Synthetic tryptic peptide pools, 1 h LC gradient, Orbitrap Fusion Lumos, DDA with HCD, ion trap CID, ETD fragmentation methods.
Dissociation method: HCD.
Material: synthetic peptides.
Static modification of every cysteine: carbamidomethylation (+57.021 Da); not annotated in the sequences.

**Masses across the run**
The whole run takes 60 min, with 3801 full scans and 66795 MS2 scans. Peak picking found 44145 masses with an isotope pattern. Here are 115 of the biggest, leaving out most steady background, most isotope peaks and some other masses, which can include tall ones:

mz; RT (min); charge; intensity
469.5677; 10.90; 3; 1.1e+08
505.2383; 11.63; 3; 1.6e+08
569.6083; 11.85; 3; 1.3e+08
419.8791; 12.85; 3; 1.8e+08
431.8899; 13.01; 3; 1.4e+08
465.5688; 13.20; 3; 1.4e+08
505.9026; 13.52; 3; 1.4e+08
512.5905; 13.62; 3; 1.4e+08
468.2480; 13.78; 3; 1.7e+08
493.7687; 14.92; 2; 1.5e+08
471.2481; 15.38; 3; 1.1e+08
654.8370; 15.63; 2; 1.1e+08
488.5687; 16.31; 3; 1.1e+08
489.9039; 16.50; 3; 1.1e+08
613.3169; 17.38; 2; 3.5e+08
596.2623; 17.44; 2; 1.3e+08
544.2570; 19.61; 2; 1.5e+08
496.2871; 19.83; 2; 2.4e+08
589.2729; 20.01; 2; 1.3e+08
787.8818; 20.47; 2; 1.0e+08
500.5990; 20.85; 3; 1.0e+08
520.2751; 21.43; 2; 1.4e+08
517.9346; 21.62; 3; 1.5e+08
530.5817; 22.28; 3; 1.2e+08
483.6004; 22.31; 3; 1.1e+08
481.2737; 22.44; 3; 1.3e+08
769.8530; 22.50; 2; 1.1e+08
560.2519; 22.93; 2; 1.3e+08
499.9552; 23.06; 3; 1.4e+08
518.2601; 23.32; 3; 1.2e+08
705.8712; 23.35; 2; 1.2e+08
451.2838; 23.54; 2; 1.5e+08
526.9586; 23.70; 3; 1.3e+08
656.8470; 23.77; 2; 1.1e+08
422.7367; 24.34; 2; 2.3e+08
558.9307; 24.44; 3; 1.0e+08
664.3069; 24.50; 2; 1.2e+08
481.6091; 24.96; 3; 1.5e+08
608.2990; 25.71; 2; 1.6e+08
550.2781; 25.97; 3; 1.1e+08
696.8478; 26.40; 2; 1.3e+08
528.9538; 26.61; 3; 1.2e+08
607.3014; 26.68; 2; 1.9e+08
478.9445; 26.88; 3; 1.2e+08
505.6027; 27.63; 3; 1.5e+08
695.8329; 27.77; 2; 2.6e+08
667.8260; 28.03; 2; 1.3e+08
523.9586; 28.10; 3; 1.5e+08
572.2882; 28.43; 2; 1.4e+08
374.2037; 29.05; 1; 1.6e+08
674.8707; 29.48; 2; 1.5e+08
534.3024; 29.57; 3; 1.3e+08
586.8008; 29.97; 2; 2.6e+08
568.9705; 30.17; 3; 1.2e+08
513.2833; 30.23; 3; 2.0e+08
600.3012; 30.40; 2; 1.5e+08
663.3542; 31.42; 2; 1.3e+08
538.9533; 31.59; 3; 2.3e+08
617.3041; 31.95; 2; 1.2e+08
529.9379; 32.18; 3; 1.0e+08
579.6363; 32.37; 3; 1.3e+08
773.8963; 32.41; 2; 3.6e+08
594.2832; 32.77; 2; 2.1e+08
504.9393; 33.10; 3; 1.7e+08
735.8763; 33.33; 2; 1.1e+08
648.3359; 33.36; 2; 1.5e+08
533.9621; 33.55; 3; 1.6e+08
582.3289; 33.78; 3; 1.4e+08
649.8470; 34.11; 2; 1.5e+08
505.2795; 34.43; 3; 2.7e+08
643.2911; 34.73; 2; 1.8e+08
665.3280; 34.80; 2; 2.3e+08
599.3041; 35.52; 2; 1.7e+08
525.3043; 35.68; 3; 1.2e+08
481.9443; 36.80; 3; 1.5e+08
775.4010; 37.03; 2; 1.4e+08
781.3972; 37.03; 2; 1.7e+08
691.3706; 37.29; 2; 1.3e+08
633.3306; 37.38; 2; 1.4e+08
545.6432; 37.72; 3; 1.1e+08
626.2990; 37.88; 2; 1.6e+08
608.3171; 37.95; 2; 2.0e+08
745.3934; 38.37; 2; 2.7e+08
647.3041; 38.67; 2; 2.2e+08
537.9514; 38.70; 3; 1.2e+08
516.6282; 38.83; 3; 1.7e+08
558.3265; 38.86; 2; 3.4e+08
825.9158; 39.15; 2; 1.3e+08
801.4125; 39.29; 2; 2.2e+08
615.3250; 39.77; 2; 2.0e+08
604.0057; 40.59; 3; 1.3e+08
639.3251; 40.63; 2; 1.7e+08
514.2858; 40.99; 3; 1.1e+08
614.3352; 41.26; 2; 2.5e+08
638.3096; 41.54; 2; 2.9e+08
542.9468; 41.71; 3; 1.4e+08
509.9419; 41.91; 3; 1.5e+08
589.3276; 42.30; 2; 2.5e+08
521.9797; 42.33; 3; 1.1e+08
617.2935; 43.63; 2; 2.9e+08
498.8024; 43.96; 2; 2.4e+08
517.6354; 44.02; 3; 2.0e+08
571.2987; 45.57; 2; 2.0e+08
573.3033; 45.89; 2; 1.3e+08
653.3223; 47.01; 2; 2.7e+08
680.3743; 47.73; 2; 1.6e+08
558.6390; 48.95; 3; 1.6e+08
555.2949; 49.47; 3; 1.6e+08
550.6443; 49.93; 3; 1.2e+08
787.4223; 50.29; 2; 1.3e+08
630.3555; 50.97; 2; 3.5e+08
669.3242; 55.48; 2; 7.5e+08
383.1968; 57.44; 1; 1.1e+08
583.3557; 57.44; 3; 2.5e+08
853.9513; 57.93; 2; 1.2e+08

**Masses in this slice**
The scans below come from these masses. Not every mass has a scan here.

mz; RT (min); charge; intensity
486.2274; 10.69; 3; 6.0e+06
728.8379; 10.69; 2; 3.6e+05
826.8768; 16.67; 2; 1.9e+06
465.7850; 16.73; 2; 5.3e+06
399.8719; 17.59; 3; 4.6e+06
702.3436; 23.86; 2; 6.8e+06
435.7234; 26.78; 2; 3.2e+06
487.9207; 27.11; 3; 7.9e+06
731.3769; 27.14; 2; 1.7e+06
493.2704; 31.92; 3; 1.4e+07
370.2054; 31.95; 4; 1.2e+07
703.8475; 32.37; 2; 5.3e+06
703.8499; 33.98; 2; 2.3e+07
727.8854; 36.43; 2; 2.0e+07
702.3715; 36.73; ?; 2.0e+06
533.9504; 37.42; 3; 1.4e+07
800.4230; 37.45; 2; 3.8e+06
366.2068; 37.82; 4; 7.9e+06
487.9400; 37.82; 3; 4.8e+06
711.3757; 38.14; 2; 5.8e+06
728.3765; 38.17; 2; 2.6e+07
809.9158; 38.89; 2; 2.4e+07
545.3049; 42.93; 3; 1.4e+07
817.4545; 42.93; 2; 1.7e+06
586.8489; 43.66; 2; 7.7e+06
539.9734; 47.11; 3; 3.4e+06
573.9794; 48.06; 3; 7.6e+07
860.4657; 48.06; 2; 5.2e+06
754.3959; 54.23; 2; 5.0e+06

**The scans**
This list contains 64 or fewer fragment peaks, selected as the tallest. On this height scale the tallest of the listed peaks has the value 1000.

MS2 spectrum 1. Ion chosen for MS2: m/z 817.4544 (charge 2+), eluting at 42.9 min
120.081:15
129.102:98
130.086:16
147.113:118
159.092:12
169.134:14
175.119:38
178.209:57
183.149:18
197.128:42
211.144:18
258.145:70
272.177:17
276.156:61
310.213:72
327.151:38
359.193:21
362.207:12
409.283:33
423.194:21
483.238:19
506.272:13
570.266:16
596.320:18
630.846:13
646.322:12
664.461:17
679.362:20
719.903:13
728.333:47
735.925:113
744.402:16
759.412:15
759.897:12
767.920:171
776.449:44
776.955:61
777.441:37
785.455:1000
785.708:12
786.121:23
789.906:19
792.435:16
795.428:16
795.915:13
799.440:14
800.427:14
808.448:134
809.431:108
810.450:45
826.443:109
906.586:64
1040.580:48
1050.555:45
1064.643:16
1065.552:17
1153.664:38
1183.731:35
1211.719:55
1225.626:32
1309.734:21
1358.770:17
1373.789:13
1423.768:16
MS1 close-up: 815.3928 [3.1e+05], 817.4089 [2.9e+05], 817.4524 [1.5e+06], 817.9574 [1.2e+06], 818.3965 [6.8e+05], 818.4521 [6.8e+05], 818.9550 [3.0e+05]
Potential peptides:
1. VPLVVRLEGTFM[Oxidation]EK - 99%
Matched peaks: p-CH4SO++ 785.455; y13++ 767.920; p-H2O++ 808.448; y1 147.113; y13-CH4SO++ 735.925; y1-H2O 129.102; b3 310.213; y2-H2O 258.145; b8 906.586; y2 276.156; b11 1211.719; y6 728.333; b2 197.128; a11 1183.731; b4 409.283; y10 1225.626; y3-CH4SO 359.193; y3 423.194; b6 664.461; b12 1358.770; y4 570.266; b10 1064.643; y1-NH3 130.086; b13++ 744.402; Imm-F 120.081; y13-NH3++ 759.412; a2 169.134; y12-CH4SO 1373.789

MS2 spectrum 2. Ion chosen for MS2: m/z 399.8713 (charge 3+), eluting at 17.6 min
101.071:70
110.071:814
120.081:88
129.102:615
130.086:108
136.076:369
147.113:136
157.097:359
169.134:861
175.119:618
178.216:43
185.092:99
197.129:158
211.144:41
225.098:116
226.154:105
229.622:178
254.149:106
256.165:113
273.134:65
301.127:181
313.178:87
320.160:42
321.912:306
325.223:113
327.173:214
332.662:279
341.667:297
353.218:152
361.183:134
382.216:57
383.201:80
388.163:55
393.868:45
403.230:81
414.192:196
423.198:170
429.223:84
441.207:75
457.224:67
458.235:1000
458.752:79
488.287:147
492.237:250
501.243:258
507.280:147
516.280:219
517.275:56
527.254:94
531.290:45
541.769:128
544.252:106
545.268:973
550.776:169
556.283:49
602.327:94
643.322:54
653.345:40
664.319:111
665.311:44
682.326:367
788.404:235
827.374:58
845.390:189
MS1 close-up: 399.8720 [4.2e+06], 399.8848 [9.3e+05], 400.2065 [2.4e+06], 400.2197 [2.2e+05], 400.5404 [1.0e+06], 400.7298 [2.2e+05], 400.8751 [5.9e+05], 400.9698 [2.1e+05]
Potential peptides:
1. PVGVYHSPADR - 99%
Matched peaks: y4 458.235; y5 545.268; a2 169.134; Imm-H 110.071; y1 175.119; int VG-CO 129.102; Imm-Y 136.076; y6 682.326; int VG 157.097; y6++ 341.667; y6-H2O++ 332.662; y9++ 501.243; y9-H2O++ 492.237; b5 516.280; b6++ 327.173; y7-H2O++ 414.192; y7 845.390; int YH 301.127; y4++ 229.622; y7++ 423.198; y10++ 550.776; b2 197.129; b4 353.218; a5 488.287; y3 361.183; y10-H2O++ 541.769; int HS 225.098; int VGV 256.165; a4 325.223; y6-H2O 664.319; b3 254.149; a3 226.154; int SP 185.092; y5-H2O 527.254; y4-NH3 441.207; int GVYH 457.224; y5++ 273.134; y7-H2O 827.374; b5 iso1 517.275; int YHS 388.163; p-H2O+++ 393.868; int GVY 320.160; b6 653.345

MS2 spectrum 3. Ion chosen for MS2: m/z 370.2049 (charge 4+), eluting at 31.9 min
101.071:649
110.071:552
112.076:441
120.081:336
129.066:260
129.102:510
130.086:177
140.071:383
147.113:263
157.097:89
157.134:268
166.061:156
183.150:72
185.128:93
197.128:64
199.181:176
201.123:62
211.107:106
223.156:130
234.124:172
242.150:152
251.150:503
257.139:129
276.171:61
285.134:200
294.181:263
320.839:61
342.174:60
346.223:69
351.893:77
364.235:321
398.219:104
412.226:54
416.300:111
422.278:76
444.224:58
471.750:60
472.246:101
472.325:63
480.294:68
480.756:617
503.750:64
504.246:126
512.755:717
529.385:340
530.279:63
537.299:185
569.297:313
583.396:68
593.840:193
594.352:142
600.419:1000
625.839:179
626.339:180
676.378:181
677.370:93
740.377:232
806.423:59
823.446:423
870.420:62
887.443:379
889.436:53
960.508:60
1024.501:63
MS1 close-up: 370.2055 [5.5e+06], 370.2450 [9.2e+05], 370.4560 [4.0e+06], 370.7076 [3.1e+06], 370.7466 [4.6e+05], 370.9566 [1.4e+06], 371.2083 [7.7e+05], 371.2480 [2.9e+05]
Potential peptides:
1. VGALLHFGNM[Oxidation]KFK - 99%
Matched peaks: y8++ 512.755; y8-CH4SO++ 480.756; Imm-H 110.071; a2 129.102; y7-CH4SO 823.446; y7 887.443; Imm-F 120.081; int LLH 364.235; y1 147.113; y2 294.181; y6 740.377; y10-CH4SO++ 593.840; y6-CH4SO 676.378; y10++ iso1 626.339; y10++ 625.839; y1-NH3 130.086; int GAL 242.150; y8-NH3++ 504.246; int LHF 398.219; y6-CH4SO iso1 677.370; b2 157.097; y3 422.278; y8 1024.501; y7-NH3 870.420; y2-H2O 276.171; y8-CH4SO 960.508; y7++ 444.224; y7-CH4SO++ 412.226

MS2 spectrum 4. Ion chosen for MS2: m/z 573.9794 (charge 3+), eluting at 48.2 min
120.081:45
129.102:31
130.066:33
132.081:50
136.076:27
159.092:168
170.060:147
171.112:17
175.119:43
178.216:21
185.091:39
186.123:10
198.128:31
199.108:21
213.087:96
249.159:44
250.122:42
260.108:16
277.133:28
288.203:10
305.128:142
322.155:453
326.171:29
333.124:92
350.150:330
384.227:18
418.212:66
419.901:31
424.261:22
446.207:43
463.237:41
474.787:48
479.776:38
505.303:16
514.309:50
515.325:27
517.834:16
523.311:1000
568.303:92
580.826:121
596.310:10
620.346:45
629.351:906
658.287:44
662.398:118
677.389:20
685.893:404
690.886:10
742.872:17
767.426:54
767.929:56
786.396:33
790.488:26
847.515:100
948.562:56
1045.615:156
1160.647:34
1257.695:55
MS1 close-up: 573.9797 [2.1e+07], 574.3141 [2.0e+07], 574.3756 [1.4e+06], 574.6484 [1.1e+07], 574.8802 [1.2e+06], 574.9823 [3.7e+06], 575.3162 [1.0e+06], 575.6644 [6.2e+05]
Potential peptides:
1. WYIPDPTGKFNLIR - 99%
Matched peaks: y9++ 523.311; y11++ 629.351; a2 322.155; y12++ 685.893; b2 350.150; Imm-W 159.092; y9 1045.615; y10++ 580.826; y5 662.398; y7 847.515; int PD 213.087; p-NH3+++ 568.303; y13++ iso1 767.929; y8 948.562; y11 1257.695; y13++ 767.426; y9-H2O++ 514.309; y8++ 474.787; Imm-F 120.081; y11-H2O++ 620.346; y1 175.119; b3 463.237; int PD-CO 185.091; y10 1160.647; y11+++ 419.901; int IPD 326.171; y4 515.325; Imm-Y 136.076; y6 790.488; y7++ 424.261; int PT 199.108; int PTGK 384.227; int PT-CO 171.112; int GK 186.123; int PDPTGK 596.310; y2 288.203

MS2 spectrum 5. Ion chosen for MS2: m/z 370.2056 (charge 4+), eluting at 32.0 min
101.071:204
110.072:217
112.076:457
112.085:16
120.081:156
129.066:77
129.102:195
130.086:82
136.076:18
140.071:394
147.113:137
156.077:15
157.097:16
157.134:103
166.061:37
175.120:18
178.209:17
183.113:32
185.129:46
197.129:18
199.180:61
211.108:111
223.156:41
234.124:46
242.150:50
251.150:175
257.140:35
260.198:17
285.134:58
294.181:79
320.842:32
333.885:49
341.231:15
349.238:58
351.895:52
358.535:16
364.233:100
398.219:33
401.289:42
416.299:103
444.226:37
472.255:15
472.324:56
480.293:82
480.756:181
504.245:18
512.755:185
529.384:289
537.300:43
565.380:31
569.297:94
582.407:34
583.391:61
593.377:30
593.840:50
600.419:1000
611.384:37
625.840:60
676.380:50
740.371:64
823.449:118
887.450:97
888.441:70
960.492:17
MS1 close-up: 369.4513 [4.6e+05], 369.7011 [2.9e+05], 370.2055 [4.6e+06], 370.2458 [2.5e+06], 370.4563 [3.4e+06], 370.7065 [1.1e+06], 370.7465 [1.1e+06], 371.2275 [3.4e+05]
The same precursor as scan 3 and at about the same time. The peaks in common include that scan's b2, y1, y2, y6, y7, y7++, y8++ and y10++.
Potential peptides:
1. VGALLHFGNM[Oxidation]KFK - 99%
Matched peaks: Imm-H 110.072; a2 129.102; y8++ 512.755; y8-CH4SO++ 480.756; Imm-F 120.081; y1 147.113; y7-CH4SO 823.449; int LLH 364.233; y7 887.450; y1-NH3 130.086; y2 294.181; y7 iso1 888.441; y6 740.371; y10++ 625.840; y6-CH4SO 676.380; int GAL 242.150; y10-CH4SO++ 593.840; y7++ 444.226; int LHF 398.219; y8-NH3++ 504.245; y8-CH4SO 960.492; b2 157.097

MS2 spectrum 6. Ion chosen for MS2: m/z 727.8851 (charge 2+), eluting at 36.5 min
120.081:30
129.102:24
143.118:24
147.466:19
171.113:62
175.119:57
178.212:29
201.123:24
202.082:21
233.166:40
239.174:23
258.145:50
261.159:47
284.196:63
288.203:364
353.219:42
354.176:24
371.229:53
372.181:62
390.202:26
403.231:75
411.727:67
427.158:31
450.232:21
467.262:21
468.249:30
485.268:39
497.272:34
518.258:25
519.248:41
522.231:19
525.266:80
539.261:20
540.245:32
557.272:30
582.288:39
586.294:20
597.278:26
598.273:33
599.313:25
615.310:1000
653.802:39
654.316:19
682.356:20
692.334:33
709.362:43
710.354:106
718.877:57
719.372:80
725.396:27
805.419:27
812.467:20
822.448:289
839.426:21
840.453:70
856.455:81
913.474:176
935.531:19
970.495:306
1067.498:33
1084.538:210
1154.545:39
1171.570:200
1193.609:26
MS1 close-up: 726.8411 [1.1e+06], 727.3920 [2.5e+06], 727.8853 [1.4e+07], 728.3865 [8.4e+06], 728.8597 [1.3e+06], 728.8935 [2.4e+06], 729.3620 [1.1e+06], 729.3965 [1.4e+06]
Potential peptides:
1. LGLSNGGQIPDDLR - 99%
Matched peaks: y5 615.310; y2 288.203; y9 970.495; b9-H2O 822.448; y10 1084.538; y11 1171.570; y8 913.474; y7 856.455; p-NH3++ 719.372; b6-NH3 525.266; y3 403.231; b9 840.453; b3 284.196; b2 171.113; p-H2O++ 718.877; y1 175.119; b4 371.229; int GLS 258.145; b8-H2O 709.362; b4-H2O 353.219; b5 485.268; b7-NH3 582.288; y11-NH3 1154.545; b5-NH3 468.249; b7 599.313; y4 518.258; int LS 201.123; a2 143.118; y7-NH3 839.426; int SN 202.082; b5-H2O 467.262; a9 812.467; y11++ 586.294

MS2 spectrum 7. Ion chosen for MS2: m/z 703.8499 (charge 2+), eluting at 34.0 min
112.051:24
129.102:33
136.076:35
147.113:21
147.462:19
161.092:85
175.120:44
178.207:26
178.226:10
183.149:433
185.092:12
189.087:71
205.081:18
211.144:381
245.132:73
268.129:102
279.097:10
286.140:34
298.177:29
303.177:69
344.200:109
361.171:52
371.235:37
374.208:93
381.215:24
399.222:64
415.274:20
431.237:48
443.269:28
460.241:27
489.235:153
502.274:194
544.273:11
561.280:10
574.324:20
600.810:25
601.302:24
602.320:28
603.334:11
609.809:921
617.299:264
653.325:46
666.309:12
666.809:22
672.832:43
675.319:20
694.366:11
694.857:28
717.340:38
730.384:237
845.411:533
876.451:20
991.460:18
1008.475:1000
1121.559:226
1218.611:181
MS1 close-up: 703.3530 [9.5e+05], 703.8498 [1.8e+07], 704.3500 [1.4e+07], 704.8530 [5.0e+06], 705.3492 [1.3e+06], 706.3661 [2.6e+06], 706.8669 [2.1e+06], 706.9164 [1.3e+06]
Potential peptides:
1. TSPLYDRLDAQGA - 98%
Matched peaks: y9 1008.475; y11++ 609.809; y8 845.411; int PL-CO 183.149; int PL 211.144; y7 730.384; y10 1121.559; y11 1218.611; int PLYD 489.235; b3-H2O 268.129; int PLY 374.208; a2 161.092; b2 189.087; b4 399.222; y12++ 653.325; a4 371.235; Imm-Y 136.076; b3 286.140; int SPL 298.177; y11-H2O++ 600.810; b4-H2O 381.215; y11-NH3++ 601.302; int SP 185.092; b5-H2O 544.273; y10++ 561.280; int YD 279.097

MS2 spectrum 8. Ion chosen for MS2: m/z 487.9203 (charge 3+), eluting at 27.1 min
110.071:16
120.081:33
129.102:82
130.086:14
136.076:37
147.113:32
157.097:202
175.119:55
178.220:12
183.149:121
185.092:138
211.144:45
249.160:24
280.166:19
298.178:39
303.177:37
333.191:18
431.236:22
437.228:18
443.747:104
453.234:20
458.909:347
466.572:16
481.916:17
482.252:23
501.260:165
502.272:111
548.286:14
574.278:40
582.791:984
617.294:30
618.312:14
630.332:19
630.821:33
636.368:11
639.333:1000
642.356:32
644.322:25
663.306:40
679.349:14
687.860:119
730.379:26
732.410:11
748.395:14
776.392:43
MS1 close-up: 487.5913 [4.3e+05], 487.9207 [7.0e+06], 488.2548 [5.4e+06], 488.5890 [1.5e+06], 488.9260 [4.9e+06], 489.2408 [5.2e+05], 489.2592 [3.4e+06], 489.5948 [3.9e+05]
Potential peptides:
1. SPLYDRLDAQGAR - 99%
Matched peaks: y11++ 639.333; y10++ 582.791; y12+++ 458.909; a2 157.097; y9++ 501.260; b2 185.092; int PL-CO 183.149; y12++ 687.860; y5 502.272; y8++ 443.747; y1 175.119; int PL 211.144; y10-NH3++ 574.278; b3 298.178; y3 303.177; Imm-Y 136.076; y11-NH3++ 630.821; y7 730.379; b12++ 644.322; p-H2O+++ iso1 482.252; y4 431.236; b3-H2O 280.166; y11-H2O++ 630.332; p-H2O+++ 481.916; int LYDR 548.286; y12-NH3++ 679.349

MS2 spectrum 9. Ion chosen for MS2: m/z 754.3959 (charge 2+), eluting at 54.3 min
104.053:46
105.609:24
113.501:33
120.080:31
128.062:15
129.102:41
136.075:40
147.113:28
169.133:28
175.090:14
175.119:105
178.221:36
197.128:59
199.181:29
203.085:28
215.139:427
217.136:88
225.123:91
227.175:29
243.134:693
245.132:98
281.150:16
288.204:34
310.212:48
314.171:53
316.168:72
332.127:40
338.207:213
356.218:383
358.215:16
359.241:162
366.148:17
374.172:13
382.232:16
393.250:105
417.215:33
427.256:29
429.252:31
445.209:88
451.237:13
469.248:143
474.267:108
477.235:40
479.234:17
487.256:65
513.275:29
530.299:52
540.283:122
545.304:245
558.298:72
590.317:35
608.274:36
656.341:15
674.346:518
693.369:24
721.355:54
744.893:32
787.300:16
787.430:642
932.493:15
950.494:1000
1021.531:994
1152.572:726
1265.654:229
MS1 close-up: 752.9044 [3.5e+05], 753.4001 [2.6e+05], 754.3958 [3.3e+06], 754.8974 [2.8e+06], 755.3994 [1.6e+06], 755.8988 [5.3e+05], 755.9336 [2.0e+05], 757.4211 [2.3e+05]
Potential peptides:
1. ELLMAYLEADALR - 99%
Matched peaks: y8 950.494; y9 1021.531; y10 1152.572; b2 243.134; y7 787.430; y6 674.346; a2 215.139; b3 356.218; y5 545.304; y11 1265.654; b3-H2O 338.207; y3 359.241; b4-H2O 469.248; b5-H2O 540.283; y4 474.267; y1 175.119; int LM 245.132; b2-H2O 225.123; int LM-CO 217.136; b5 558.298; int LMA 316.168; b4 487.256; b6 721.355; int LEA 314.171; a5 530.299; Imm-M 104.053; int AYLE 477.235; Imm-Y 136.075; y2 288.204; int LLMA 429.252; int LL 227.175; int LL-CO 199.181; int MA 203.085; a6 693.369; int MAY 366.148; int LMAY 479.234; int LLM 358.215; y6-H2O 656.341; int MA-CO 175.090

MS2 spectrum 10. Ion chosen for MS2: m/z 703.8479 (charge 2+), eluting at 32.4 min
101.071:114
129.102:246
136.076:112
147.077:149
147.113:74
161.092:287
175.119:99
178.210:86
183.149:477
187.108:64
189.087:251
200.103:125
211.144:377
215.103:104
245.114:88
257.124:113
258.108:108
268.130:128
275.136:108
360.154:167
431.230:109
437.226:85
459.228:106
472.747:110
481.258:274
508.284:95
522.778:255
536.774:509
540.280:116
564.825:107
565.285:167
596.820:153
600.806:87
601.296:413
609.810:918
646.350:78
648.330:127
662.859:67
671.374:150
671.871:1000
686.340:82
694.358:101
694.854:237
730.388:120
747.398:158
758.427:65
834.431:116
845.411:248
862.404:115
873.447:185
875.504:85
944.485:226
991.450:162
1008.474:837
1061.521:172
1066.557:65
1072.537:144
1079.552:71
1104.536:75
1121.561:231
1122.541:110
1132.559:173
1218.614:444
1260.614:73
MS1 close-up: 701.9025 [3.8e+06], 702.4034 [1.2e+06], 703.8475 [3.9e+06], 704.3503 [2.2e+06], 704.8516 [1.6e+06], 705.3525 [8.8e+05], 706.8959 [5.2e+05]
The same precursor as scan 7, but 2 min earlier. Recurring here: that scan's b2, y7, y8, y9, y10, y11 and y11++.
Potential peptides:
1. TSPLYDRLDAQGA - 99%
Matched peaks: y11++ 609.810; y9 1008.474; int PL-CO 183.149; y11 1218.614; y11-NH3++ 601.296; int PL 211.144; a2 161.092; b2 189.087; y8 845.411; y10 1121.561; b10 1132.559; b9 1061.521; y9-NH3 991.450; y2 147.077; b3-H2O 268.130; int AQ 200.103; y7 730.388; Imm-Q 101.071; y3-H2O 257.124; Imm-Y 136.076; y3 275.136; y3-NH3 258.108; y11-H2O++ 600.806; y10-NH3 1104.536; b11 1260.614; int PLYDRL 758.427

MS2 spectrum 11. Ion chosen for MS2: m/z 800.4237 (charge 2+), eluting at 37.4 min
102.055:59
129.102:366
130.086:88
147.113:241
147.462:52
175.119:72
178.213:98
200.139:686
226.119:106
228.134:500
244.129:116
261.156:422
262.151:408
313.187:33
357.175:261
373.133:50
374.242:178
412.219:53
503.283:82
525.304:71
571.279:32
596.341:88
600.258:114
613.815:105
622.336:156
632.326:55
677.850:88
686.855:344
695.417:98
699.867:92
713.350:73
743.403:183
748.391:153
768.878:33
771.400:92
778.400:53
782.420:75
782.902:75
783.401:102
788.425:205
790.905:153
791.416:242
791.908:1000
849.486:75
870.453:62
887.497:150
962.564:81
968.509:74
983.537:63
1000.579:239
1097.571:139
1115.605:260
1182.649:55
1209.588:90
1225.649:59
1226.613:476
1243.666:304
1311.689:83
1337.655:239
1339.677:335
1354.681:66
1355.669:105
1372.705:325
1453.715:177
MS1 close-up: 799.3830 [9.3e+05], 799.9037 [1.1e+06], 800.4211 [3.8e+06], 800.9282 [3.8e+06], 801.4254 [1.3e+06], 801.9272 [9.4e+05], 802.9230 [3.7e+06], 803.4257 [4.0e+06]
Potential peptides:
1. NLEQDLVREELNK - 99%
Matched peaks: p-NH3++ 791.908; a2 200.139; b2 228.134; b10 1226.613; y2 261.156; y1-H2O 129.102; y11++ 686.855; b11 1339.677; y11 1372.705; y10 1243.666; b3 357.175; y9 1115.605; p-H2O++ 791.416; y1 147.113; y8 1000.579; y6 788.425; y12++ 743.403; y3 374.242; b12 1453.715; y10++ 622.336; y7 887.497; b9 1097.571; y2-NH3 244.129; b5 600.258; b10++ 613.815; y11-NH3 1355.669; y6-NH3 771.400; b10-NH3 1209.588; y1-NH3 130.086; y11-H2O++ 677.850; a11 1311.689; y4 503.283; b8 968.509; b6 713.350; y11-H2O 1354.681; y8-NH3 983.537; y7-NH3 870.453; Imm-E 102.055; y10-H2O 1225.649; y5 632.326; int EQD 373.133

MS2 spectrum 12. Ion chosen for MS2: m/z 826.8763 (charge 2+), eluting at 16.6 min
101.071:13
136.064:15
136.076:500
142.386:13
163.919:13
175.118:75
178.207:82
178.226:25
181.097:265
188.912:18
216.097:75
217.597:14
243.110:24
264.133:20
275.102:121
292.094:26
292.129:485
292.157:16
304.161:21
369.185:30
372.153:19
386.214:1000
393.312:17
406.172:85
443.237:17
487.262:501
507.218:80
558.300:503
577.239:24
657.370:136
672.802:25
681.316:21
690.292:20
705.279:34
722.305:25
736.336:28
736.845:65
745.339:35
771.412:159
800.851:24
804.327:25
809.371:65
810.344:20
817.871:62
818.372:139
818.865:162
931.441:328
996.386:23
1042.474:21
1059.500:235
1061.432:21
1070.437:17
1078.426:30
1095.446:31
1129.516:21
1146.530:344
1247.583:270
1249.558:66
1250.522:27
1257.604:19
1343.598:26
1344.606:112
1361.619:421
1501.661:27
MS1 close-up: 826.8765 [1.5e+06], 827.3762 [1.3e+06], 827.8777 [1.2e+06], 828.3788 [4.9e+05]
Potential peptides:
1. YQNTSQCNVATPNR - 99%
Matched peaks: y3 386.214; y5 558.300; y4 487.262; Imm-Y 136.076; b2 292.129; y12 1361.619; y10 1146.530; y8 931.441; y11 1247.583; y9 1059.500; p-NH3++ iso1 818.865; y7 771.412; p-NH3++ 818.372; y6 657.370; b2-NH3 275.102; y12-NH3 1344.606; b3 406.172; b4 507.218; int NT 216.097; y1 175.118; p-H2O++ 817.871; y13++ 745.339; b6-NH3 705.279; b9 1095.446; y3-NH3 369.185; b9-NH3 1078.426; y13-H2O++ 736.336; b11-NH3 1250.522; y12-H2O 1343.598; y12-NH3++ 672.802; b6 722.305; int QN 243.110; b8 996.386; y9-NH3 1042.474; y12++ 681.316; y10-NH3 1129.516; a2 264.133; Imm-Q 101.071

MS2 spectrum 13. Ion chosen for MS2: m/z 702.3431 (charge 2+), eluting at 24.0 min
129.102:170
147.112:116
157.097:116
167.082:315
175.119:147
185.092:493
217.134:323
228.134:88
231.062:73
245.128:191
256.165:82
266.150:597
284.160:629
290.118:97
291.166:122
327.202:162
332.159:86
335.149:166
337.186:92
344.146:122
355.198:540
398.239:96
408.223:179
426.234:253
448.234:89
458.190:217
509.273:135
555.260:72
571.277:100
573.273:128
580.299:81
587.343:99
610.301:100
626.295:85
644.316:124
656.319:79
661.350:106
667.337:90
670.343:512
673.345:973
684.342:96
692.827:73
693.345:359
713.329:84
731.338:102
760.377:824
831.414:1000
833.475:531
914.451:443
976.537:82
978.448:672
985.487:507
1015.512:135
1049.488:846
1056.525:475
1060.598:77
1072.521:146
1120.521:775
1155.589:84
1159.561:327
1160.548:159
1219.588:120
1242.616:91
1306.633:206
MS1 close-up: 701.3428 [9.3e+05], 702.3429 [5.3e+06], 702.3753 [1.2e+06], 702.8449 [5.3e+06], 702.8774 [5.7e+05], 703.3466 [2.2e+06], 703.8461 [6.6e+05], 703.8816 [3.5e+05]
Potential peptides:
1. PSVAAM[Oxidation]ASPQLCR - 99%
Matched peaks: y7 831.414; y5 673.345; y9 1049.488; y6 760.377; y10 1120.521; y8 978.448; b3 284.160; b3-H2O 266.150; b4 355.198; p-CH4SO++ 670.343; y9-CH4SO 985.487; b2 185.092; y10-CH4SO 1056.525; y8-CH4SO 914.451; p-H2O++ 693.345; b2-H2O 167.082; b5 426.234; y12 1306.633; b5-H2O 408.223; y2 335.149; a4 327.202; y1 175.119; b6-CH4SO 509.273; b6 573.273; b7 644.316; y11 1219.588; a2 157.097; b8 731.338; y11++ 610.301; int AAM[Oxidation] 290.118; a5 398.239; b4-H2O 337.186; y12-CH4SO 1242.616; b8-CH4SO 667.337; y3 448.234; b7-H2O 626.295; y11-CH4SO 1155.589; b8-H2O 713.329; a3 256.165; y5-NH3 656.319; b6-H2O 555.260

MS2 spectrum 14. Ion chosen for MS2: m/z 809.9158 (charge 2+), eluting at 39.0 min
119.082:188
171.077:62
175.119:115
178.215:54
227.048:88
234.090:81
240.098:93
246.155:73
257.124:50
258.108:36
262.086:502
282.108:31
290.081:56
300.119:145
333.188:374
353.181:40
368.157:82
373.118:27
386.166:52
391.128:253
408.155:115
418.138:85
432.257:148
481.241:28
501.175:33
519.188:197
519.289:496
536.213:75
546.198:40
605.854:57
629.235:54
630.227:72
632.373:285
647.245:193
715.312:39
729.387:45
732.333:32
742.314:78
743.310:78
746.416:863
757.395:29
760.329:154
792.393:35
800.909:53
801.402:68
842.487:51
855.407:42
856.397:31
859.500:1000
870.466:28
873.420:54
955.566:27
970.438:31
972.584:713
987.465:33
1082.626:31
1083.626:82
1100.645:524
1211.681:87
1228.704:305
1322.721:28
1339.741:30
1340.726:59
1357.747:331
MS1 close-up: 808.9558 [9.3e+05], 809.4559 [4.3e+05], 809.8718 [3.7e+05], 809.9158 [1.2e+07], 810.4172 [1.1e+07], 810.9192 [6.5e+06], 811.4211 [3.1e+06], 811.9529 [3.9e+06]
Potential peptides:
1. TCEQQLLNLSVSAR - 99%
Matched peaks: y8 859.500; y7 746.416; y9 972.584; y10 1100.645; b2 262.086; y5 519.289; y3 333.188; y12 1357.747; y11 1228.704; y6 632.373; b3 391.128; b4 519.188; b5 647.245; b6 760.329; y4 432.257; y1 175.119; int EQ-H2O 240.098; y11-NH3 1211.681; int CEQ 418.138; int EQQ-H2O 368.157; y10-NH3 1083.626; a2 234.090; b6-NH3 743.310; b6-H2O 742.314; y2 246.155; p-NH3++ 801.402; y12-NH3 1340.726; y11-H2O++ 605.854; int CE 290.081; b5-H2O 629.235; b7 873.420; p-H2O++ 800.909; int EQQ 386.166; int QQ 257.124; y7-NH3 729.387; b7-H2O 855.407; int CEQQ 546.198; int EQ 258.108; b4-H2O 501.175; b8 987.465; a6 732.333; y10-H2O 1082.626; b7-H2O iso1 856.397; b8-NH3 970.438; y12-H2O 1339.741; y9-NH3 955.566; b3-H2O 373.118

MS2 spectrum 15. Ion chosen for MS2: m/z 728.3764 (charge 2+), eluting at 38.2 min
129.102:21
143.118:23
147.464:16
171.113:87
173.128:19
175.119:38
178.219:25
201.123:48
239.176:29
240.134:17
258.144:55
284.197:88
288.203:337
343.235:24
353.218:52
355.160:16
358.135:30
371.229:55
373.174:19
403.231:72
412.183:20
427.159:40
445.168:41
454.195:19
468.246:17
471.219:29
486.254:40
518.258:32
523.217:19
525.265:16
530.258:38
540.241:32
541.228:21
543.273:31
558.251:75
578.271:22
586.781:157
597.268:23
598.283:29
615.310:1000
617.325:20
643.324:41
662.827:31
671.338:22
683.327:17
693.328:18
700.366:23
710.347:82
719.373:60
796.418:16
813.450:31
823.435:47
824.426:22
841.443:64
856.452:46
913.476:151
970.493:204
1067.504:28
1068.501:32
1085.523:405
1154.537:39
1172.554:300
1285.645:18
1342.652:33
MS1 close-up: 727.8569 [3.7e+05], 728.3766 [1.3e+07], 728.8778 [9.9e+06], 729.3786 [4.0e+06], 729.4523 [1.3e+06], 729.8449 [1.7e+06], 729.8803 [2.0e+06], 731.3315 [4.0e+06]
Compared with scan 6, this peptide measures about 0.98 Da heavier. Recurring here: scan 6's y1, y2, y3, y4, y5, y7, y8 and y9. Shifted by that mass, divided by the ion's charge: scan 6's b5 to 486.254, b9 to 841.443, y10 to 1085.523, y11 to 1172.554, y11++ to 586.781.
Potential peptides:
1. LGLSN[Deamidated]GGQIPDDLR - 99%
Matched peaks: y5 615.310; y10 1085.523; y2 288.203; y11 1172.554; y9 970.493; y11++ 586.781; y8 913.476; b3 284.197; b2 171.113; b8-H2O 710.347; y3 403.231; b9 841.443; p-H2O++ 719.373; int GLS 258.144; b4 371.229; b4-H2O 353.218; int LS 201.123; b9-H2O 823.435; y7 856.452; y12++ 643.324; b5 486.254; y11-H2O 1154.537; y1 175.119; y13 1342.652; y4 518.258; y10-NH3 1068.501; b6 543.273; a9 813.450; y13-H2O++ 662.827; int N[Deamidated]GGQ 358.135; y5-NH3 598.283; y10-H2O 1067.504; a4 343.235; a2 143.118; y11-NH3++ 578.271; b9-H2O iso1 824.426; int GLSN[Deamidated] 373.174; int LS-CO 173.128; y12 1285.645; b5-H2O 468.246; int GLS-H2O 240.134; b6-H2O 525.265

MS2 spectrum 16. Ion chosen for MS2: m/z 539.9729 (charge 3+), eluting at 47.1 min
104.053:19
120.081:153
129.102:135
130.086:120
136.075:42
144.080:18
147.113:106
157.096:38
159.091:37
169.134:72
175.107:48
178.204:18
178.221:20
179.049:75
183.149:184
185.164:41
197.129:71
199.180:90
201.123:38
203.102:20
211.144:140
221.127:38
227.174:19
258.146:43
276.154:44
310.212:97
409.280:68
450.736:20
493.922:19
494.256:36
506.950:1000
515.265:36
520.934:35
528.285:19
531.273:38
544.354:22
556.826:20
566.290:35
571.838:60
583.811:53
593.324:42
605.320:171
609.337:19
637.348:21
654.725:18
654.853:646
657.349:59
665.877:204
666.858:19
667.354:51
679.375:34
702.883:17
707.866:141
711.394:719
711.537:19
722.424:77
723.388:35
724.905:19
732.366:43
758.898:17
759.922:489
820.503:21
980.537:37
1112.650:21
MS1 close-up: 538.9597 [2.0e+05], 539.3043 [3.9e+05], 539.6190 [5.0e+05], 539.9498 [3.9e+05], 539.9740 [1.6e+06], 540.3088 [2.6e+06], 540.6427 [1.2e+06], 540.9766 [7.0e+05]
Compared with scan 1, this peptide measures about 16.00 Da lighter. The peaks in common include scan 1's b2, b3, b4, y1 and y2. Shifted by that mass, divided by the ion's charge: that scan's y13++ to 759.922.
Potential peptides:
1. VPLVVRLEGTFMEK - 90%
Matched peaks: y13+++ 506.950; y12++ 711.394; y11++ 654.853; y13++ 759.922; int PL-CO 183.149; y10++ 605.320; Imm-F 120.081; int PL 211.144; y1-H2O 129.102; y1-NH3 130.086; y1 147.113; b3 310.212; a2 169.134; b2 197.129; b4 409.280; y2 276.154; y2-H2O 258.146; Imm-M 104.053; y12-NH3++ 702.883

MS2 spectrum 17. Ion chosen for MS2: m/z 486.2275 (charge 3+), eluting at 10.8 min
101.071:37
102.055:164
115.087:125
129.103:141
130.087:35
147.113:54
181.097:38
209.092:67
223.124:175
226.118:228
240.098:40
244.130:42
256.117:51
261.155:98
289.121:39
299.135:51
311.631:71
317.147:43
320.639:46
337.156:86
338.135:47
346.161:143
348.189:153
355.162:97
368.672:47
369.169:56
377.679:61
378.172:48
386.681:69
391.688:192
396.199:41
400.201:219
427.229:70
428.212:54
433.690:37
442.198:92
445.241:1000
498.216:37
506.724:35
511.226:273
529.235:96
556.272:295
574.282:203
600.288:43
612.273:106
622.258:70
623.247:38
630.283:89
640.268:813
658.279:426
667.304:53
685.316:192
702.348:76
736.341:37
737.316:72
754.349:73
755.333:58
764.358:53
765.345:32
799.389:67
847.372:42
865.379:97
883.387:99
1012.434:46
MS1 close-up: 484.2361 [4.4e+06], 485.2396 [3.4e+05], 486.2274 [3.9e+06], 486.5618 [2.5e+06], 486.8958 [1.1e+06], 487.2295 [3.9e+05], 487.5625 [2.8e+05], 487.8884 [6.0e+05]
Potential peptides:
1. EQRDEPQEPSNK - 99%
Matched peaks: y4 445.241; b5-H2O 640.268; b5 658.279; y5-H2O 556.272; b4-H2O 511.226; int PQ 226.118; y7++ 400.201; y5 574.282; y7-NH3++ 391.688; y6-NH3 685.316; y4++ 223.124; a1 102.055; y3 348.189; y1-H2O 129.103; b7 883.387; y2 261.155; int EPQ 355.162; b7-H2O 865.379; b4 529.235; b7++ 442.198; a5 630.283; int EPQ-H2O 337.156; y6 702.348; b6-H2O 737.316; y4-H2O 427.229; y7 799.389; b6 755.333; b6-H2O++ 369.169; y1 147.113; y4-NH3 428.212; int PSN 299.135; b4-H2O++ 256.117; b6++ 378.172; b5-H2O++ 320.639; b8 1012.434; y10++ 600.288; y2-NH3 244.130; b3-H2O 396.199; b2-H2O 240.098; Imm-Q 101.071; b7-NH3++ 433.690; b8++ 506.724; y1-NH3 130.087

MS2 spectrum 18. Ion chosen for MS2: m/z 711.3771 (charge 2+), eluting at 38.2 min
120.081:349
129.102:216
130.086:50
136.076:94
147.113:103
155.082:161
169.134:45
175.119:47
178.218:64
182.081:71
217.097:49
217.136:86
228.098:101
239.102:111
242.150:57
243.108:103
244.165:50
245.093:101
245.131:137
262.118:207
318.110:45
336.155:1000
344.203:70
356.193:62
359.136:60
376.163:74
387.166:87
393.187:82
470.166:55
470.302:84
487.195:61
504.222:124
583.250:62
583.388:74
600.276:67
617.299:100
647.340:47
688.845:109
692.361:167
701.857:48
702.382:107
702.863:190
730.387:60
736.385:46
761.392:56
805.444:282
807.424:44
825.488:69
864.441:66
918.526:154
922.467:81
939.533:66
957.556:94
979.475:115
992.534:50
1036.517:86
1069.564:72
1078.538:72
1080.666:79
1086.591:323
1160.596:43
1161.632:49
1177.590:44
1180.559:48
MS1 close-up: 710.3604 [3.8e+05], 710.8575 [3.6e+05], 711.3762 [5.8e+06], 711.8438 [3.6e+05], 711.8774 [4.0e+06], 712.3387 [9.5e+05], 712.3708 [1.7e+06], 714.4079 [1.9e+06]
Potential peptides:
1. FNNQILKVEPGY - 99%
Matched peaks: y3 336.155; Imm-F 120.081; b9 1086.591; y7 805.444; b2 262.118; p-NH3++ 702.863; y6 692.361; int PG 155.082; y8 918.526; b4 504.222; y2 239.102; int NQ 243.108; b2-NH3 245.093; b5 617.299; b8 957.556; Imm-Y 136.076; int LKVE 470.302; b3 376.163; b9-NH3 1069.564; y1 182.081; b5-NH3 600.276; b8-H2O 939.533; int NQI 356.193; b4-NH3 487.195; b6 730.387; b3-NH3 359.136; int QI 242.150

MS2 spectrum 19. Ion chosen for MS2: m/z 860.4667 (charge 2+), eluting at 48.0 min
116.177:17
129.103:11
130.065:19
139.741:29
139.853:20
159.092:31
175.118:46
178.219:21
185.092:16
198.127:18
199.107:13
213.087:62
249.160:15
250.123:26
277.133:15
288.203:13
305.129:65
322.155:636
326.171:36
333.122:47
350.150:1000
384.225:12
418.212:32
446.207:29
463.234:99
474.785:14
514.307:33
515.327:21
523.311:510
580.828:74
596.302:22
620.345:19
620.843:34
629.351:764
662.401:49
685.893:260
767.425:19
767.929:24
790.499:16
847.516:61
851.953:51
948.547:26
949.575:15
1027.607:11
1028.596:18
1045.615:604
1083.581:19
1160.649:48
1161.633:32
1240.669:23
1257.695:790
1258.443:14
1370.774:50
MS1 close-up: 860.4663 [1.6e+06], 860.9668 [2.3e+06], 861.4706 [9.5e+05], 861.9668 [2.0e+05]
Same neutral mass as scan 4, in a different charge state and at about the same time. Shared peaks include scan 4's y9, y9++, y10, y10++, y11, y11++, y12++ and y13++.
Potential peptides:
1. WYIPDPTGKFNLIR - 99%
Matched peaks: b2 350.150; y11 1257.695; y11++ 629.351; a2 322.155; y9 1045.615; y9++ 523.311; y12++ 685.893; b3 463.234; y10++ 580.828; int PD 213.087; y7 847.516; p-NH3++ 851.953; y12 1370.774; y5 662.401; y10 1160.649; y1 175.118; int IPD 326.171; y11-NH3++ 620.843; y9-H2O++ 514.307; Imm-W 159.092; y13++ iso1 767.929; y11-NH3 1240.669; int PDPTGK 596.302; y4 515.327; y13++ 767.425; y11-H2O++ 620.345; y9-NH3 1028.596; y6 790.499; int PD-CO 185.092; y8++ 474.785; y2 288.203; int PT 199.107; int PTGK 384.225; y9-H2O 1027.607

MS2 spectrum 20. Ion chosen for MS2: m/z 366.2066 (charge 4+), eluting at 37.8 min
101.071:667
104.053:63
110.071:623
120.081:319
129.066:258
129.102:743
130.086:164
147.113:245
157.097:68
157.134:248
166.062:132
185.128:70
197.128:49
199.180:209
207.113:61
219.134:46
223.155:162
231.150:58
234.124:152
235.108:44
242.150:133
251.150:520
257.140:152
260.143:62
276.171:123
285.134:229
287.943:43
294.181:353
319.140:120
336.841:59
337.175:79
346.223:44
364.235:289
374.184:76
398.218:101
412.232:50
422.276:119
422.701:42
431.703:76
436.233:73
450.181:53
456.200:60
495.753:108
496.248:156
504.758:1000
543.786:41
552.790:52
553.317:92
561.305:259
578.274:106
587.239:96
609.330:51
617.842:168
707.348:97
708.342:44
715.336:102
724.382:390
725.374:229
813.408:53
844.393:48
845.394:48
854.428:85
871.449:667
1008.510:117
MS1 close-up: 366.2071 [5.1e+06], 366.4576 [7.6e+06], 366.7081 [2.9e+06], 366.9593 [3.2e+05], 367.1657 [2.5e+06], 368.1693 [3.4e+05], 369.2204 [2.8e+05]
Compared with scan 3, the neutral mass is about 15.99 Da lighter. Shared peaks include scan 3's b2, y1, y2 and y3. Moved by the same mass, divided by the ion's charge: that scan's y6 to 724.382, y7 to 871.449, y7++ to 436.233, y8 to 1008.510, y8++ to 504.758.
Potential peptides:
1. VGALLHFGNMKFK - 99%
Matched peaks: y8++ 504.758; a2 129.102; int GA-CO 101.071; y7 871.449; Imm-H 110.071; int LH 251.150; y6 724.382; y2 294.181; Imm-F 120.081; int LLH 364.235; y9++ 561.305; int GA 129.066; int AL-CO 157.134; y1 147.113; y6 iso1 725.374; int HF 285.134; y10++ 617.842; y1-NH3 130.086; int LH-CO 223.155; y8-NH3++ 496.248; int HF-CO 257.140; int GAL 242.150; y2-H2O 276.171; int FGN 319.140; y3 422.276; y8 1008.510; int LHF 398.218; y4 553.317; y7-NH3 854.428; int NMK 374.184; y7++ 436.233; int AL 185.128; b2 157.097; Imm-M 104.053; int MK 260.143; int HFGN 456.200; y8+++ 336.841; int FGNM 450.181; y9-NH3++ 552.790; y10-NH3++ 609.330; y10+++ 412.232

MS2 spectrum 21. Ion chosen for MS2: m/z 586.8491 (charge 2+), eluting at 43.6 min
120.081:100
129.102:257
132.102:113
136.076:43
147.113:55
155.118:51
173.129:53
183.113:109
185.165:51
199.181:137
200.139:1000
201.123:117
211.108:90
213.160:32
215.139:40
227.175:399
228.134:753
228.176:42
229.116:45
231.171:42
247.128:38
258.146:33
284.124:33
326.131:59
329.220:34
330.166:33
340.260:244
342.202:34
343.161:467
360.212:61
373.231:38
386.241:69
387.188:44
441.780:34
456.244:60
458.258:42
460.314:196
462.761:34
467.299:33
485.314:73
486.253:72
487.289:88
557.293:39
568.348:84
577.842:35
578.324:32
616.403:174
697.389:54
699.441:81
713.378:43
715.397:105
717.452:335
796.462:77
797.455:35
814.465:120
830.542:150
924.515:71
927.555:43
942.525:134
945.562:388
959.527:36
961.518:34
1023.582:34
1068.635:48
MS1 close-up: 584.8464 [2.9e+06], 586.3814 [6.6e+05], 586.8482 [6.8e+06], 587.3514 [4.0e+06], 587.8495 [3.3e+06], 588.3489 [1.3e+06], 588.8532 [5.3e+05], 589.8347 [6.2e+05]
Potential peptides:
1. NLDITGVKTVL - 99%
Matched peaks: a2 200.139; b2 228.134; b3 343.161; y9 945.562; y7 717.452; y4 460.314; y6 616.403; y8 830.542; b9 942.525; int TV 201.123; y1 132.102; int TV-H2O 183.113; b2-NH3 211.108; y7-H2O 699.441; b9-H2O 924.515; int TGVK 386.241; b4 456.244; b3-NH3 326.131; int TV-CO 173.129; int LD 229.116; int DITG 387.188; b7 713.378; y9-H2O 927.555; y2 231.171; int IT 215.139; b5 557.293; p-H2O++ 577.842; b10-H2O 1023.582; int LDI 342.202; b9-H2O++ 462.761; int VKT 329.220; int DIT 330.166; int TGV 258.146; y2-H2O 213.160

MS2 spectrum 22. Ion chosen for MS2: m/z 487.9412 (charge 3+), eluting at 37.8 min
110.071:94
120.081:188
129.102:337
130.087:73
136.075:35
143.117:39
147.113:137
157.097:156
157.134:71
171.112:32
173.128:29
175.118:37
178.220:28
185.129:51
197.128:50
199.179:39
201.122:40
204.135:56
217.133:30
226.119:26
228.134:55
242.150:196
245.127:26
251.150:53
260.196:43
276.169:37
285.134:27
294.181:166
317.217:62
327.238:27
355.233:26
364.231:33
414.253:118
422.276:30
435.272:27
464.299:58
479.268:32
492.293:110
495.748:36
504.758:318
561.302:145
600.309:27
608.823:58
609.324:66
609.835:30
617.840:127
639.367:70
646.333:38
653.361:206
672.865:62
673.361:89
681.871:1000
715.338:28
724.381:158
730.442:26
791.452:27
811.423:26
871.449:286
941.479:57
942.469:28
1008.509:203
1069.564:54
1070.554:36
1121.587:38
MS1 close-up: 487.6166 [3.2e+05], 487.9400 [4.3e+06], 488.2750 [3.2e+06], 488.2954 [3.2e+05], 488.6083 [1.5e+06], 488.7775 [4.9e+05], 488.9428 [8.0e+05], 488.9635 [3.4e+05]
The same neutral mass as scan 20, at another charge and at about the same time. Recurring here: scan 20's y2, y3, y6, y7, y8, y8++, y9++ and y10++.
Potential peptides:
1. VGALLHFGNMKFK - 99%
Matched peaks: y12++ 681.871; a2 129.102; y8++ 504.758; y7 871.449; y11++ 653.361; y8 1008.509; int GAL 242.150; Imm-F 120.081; y2 294.181; y6 724.381; b2 157.097; y9++ 561.302; y1 147.113; y10++ 617.840; Imm-H 110.071; y12-NH3++ 673.361; y1-NH3 130.087; int AL-CO 157.134; y10-NH3++ 609.324; b3 228.134; int LH 251.150; int AL 185.129; y9 1121.587; y2-H2O 276.169; int LLH 364.231; y10-NH3++ iso1 609.835; y3 422.276; int ALLH 435.272; int HF 285.134; int GALL 355.233

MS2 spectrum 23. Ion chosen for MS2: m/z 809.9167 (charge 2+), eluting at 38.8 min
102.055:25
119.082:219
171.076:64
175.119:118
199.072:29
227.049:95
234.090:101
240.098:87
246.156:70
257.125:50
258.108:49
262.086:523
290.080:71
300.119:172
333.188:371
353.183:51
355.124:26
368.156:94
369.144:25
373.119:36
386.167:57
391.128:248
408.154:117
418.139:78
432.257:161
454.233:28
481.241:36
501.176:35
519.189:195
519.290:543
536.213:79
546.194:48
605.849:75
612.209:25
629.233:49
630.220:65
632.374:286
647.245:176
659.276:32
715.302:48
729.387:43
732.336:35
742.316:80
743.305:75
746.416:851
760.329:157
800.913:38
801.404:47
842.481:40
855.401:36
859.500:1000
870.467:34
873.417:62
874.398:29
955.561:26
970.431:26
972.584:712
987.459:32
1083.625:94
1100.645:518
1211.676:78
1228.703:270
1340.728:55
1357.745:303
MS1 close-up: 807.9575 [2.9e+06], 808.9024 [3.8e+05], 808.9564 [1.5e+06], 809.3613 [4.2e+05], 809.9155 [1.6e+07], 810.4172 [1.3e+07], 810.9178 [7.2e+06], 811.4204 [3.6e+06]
Same precursor as scan 14 and at about the same time. The peaks in common include scan 14's y5, y6, y7, y8, y9, y10, y11 and y12.
Potential peptides:
1. TCEQQLLNLSVSAR - 99%
Matched peaks: y8 859.500; y7 746.416; y9 972.584; y5 519.290; b2 262.086; y10 1100.645; y3 333.188; y12 1357.745; y6 632.374; y11 1228.703; b3 391.128; b4 519.189; b5 647.245; y4 432.257; b6 760.329; y1 175.119; a2 234.090; y10-NH3 1083.625; int EQQ-H2O 368.156; int EQ-H2O 240.098; b6-H2O 742.316; int CEQ 418.139; y11-NH3 1211.676; y11-H2O++ 605.849; b6-NH3 743.305; int CE 290.080; y2 246.156; b5-NH3 630.220; b7 873.417; int EQQ 386.167; y12-NH3 1340.728; int QQ 257.125; b5-H2O 629.233; int EQ 258.108; int CEQQ 546.194; p-NH3++ 801.404; y7-NH3 729.387; y8-NH3 842.481; p-H2O++ 800.913; b7-H2O 855.401; b3-H2O 373.119; a6 732.336; b4-H2O 501.176; b8 987.459; b8-NH3 970.431; y9-NH3 955.561; Imm-E 102.055

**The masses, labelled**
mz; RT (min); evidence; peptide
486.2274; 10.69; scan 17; EQRDEPQEPSNK
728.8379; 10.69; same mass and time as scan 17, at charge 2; EQRDEPQEPSNK
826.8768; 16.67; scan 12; YQNTSQCNVATPNR
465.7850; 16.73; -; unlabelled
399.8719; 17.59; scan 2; PVGVYHSPADR
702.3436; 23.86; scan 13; PSVAAM[Oxidation]ASPQLCR
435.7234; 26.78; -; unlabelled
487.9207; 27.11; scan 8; SPLYDRLDAQGAR
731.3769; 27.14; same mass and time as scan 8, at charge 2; SPLYDRLDAQGAR
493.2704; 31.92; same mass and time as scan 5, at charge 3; VGALLHFGNM[Oxidation]KFK
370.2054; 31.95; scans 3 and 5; VGALLHFGNM[Oxidation]KFK
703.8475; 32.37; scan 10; TSPLYDRLDAQGA
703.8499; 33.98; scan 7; TSPLYDRLDAQGA
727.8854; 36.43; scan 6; LGLSNGGQIPDDLR
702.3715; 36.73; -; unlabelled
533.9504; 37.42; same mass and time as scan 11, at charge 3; NLEQDLVREELNK
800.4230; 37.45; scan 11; NLEQDLVREELNK
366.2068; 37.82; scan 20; VGALLHFGNMKFK
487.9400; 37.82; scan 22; VGALLHFGNMKFK
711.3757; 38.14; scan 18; FNNQILKVEPGY
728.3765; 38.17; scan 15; LGLSN[Deamidated]GGQIPDDLR
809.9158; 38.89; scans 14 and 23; TCEQQLLNLSVSAR
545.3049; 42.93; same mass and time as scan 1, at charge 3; VPLVVRLEGTFM[Oxidation]EK
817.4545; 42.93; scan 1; VPLVVRLEGTFM[Oxidation]EK
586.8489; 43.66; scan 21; NLDITGVKTVL
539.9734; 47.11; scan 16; VPLVVRLEGTFMEK
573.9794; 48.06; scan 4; WYIPDPTGKFNLIR
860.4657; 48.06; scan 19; WYIPDPTGKFNLIR
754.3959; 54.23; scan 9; ELLMAYLEADALR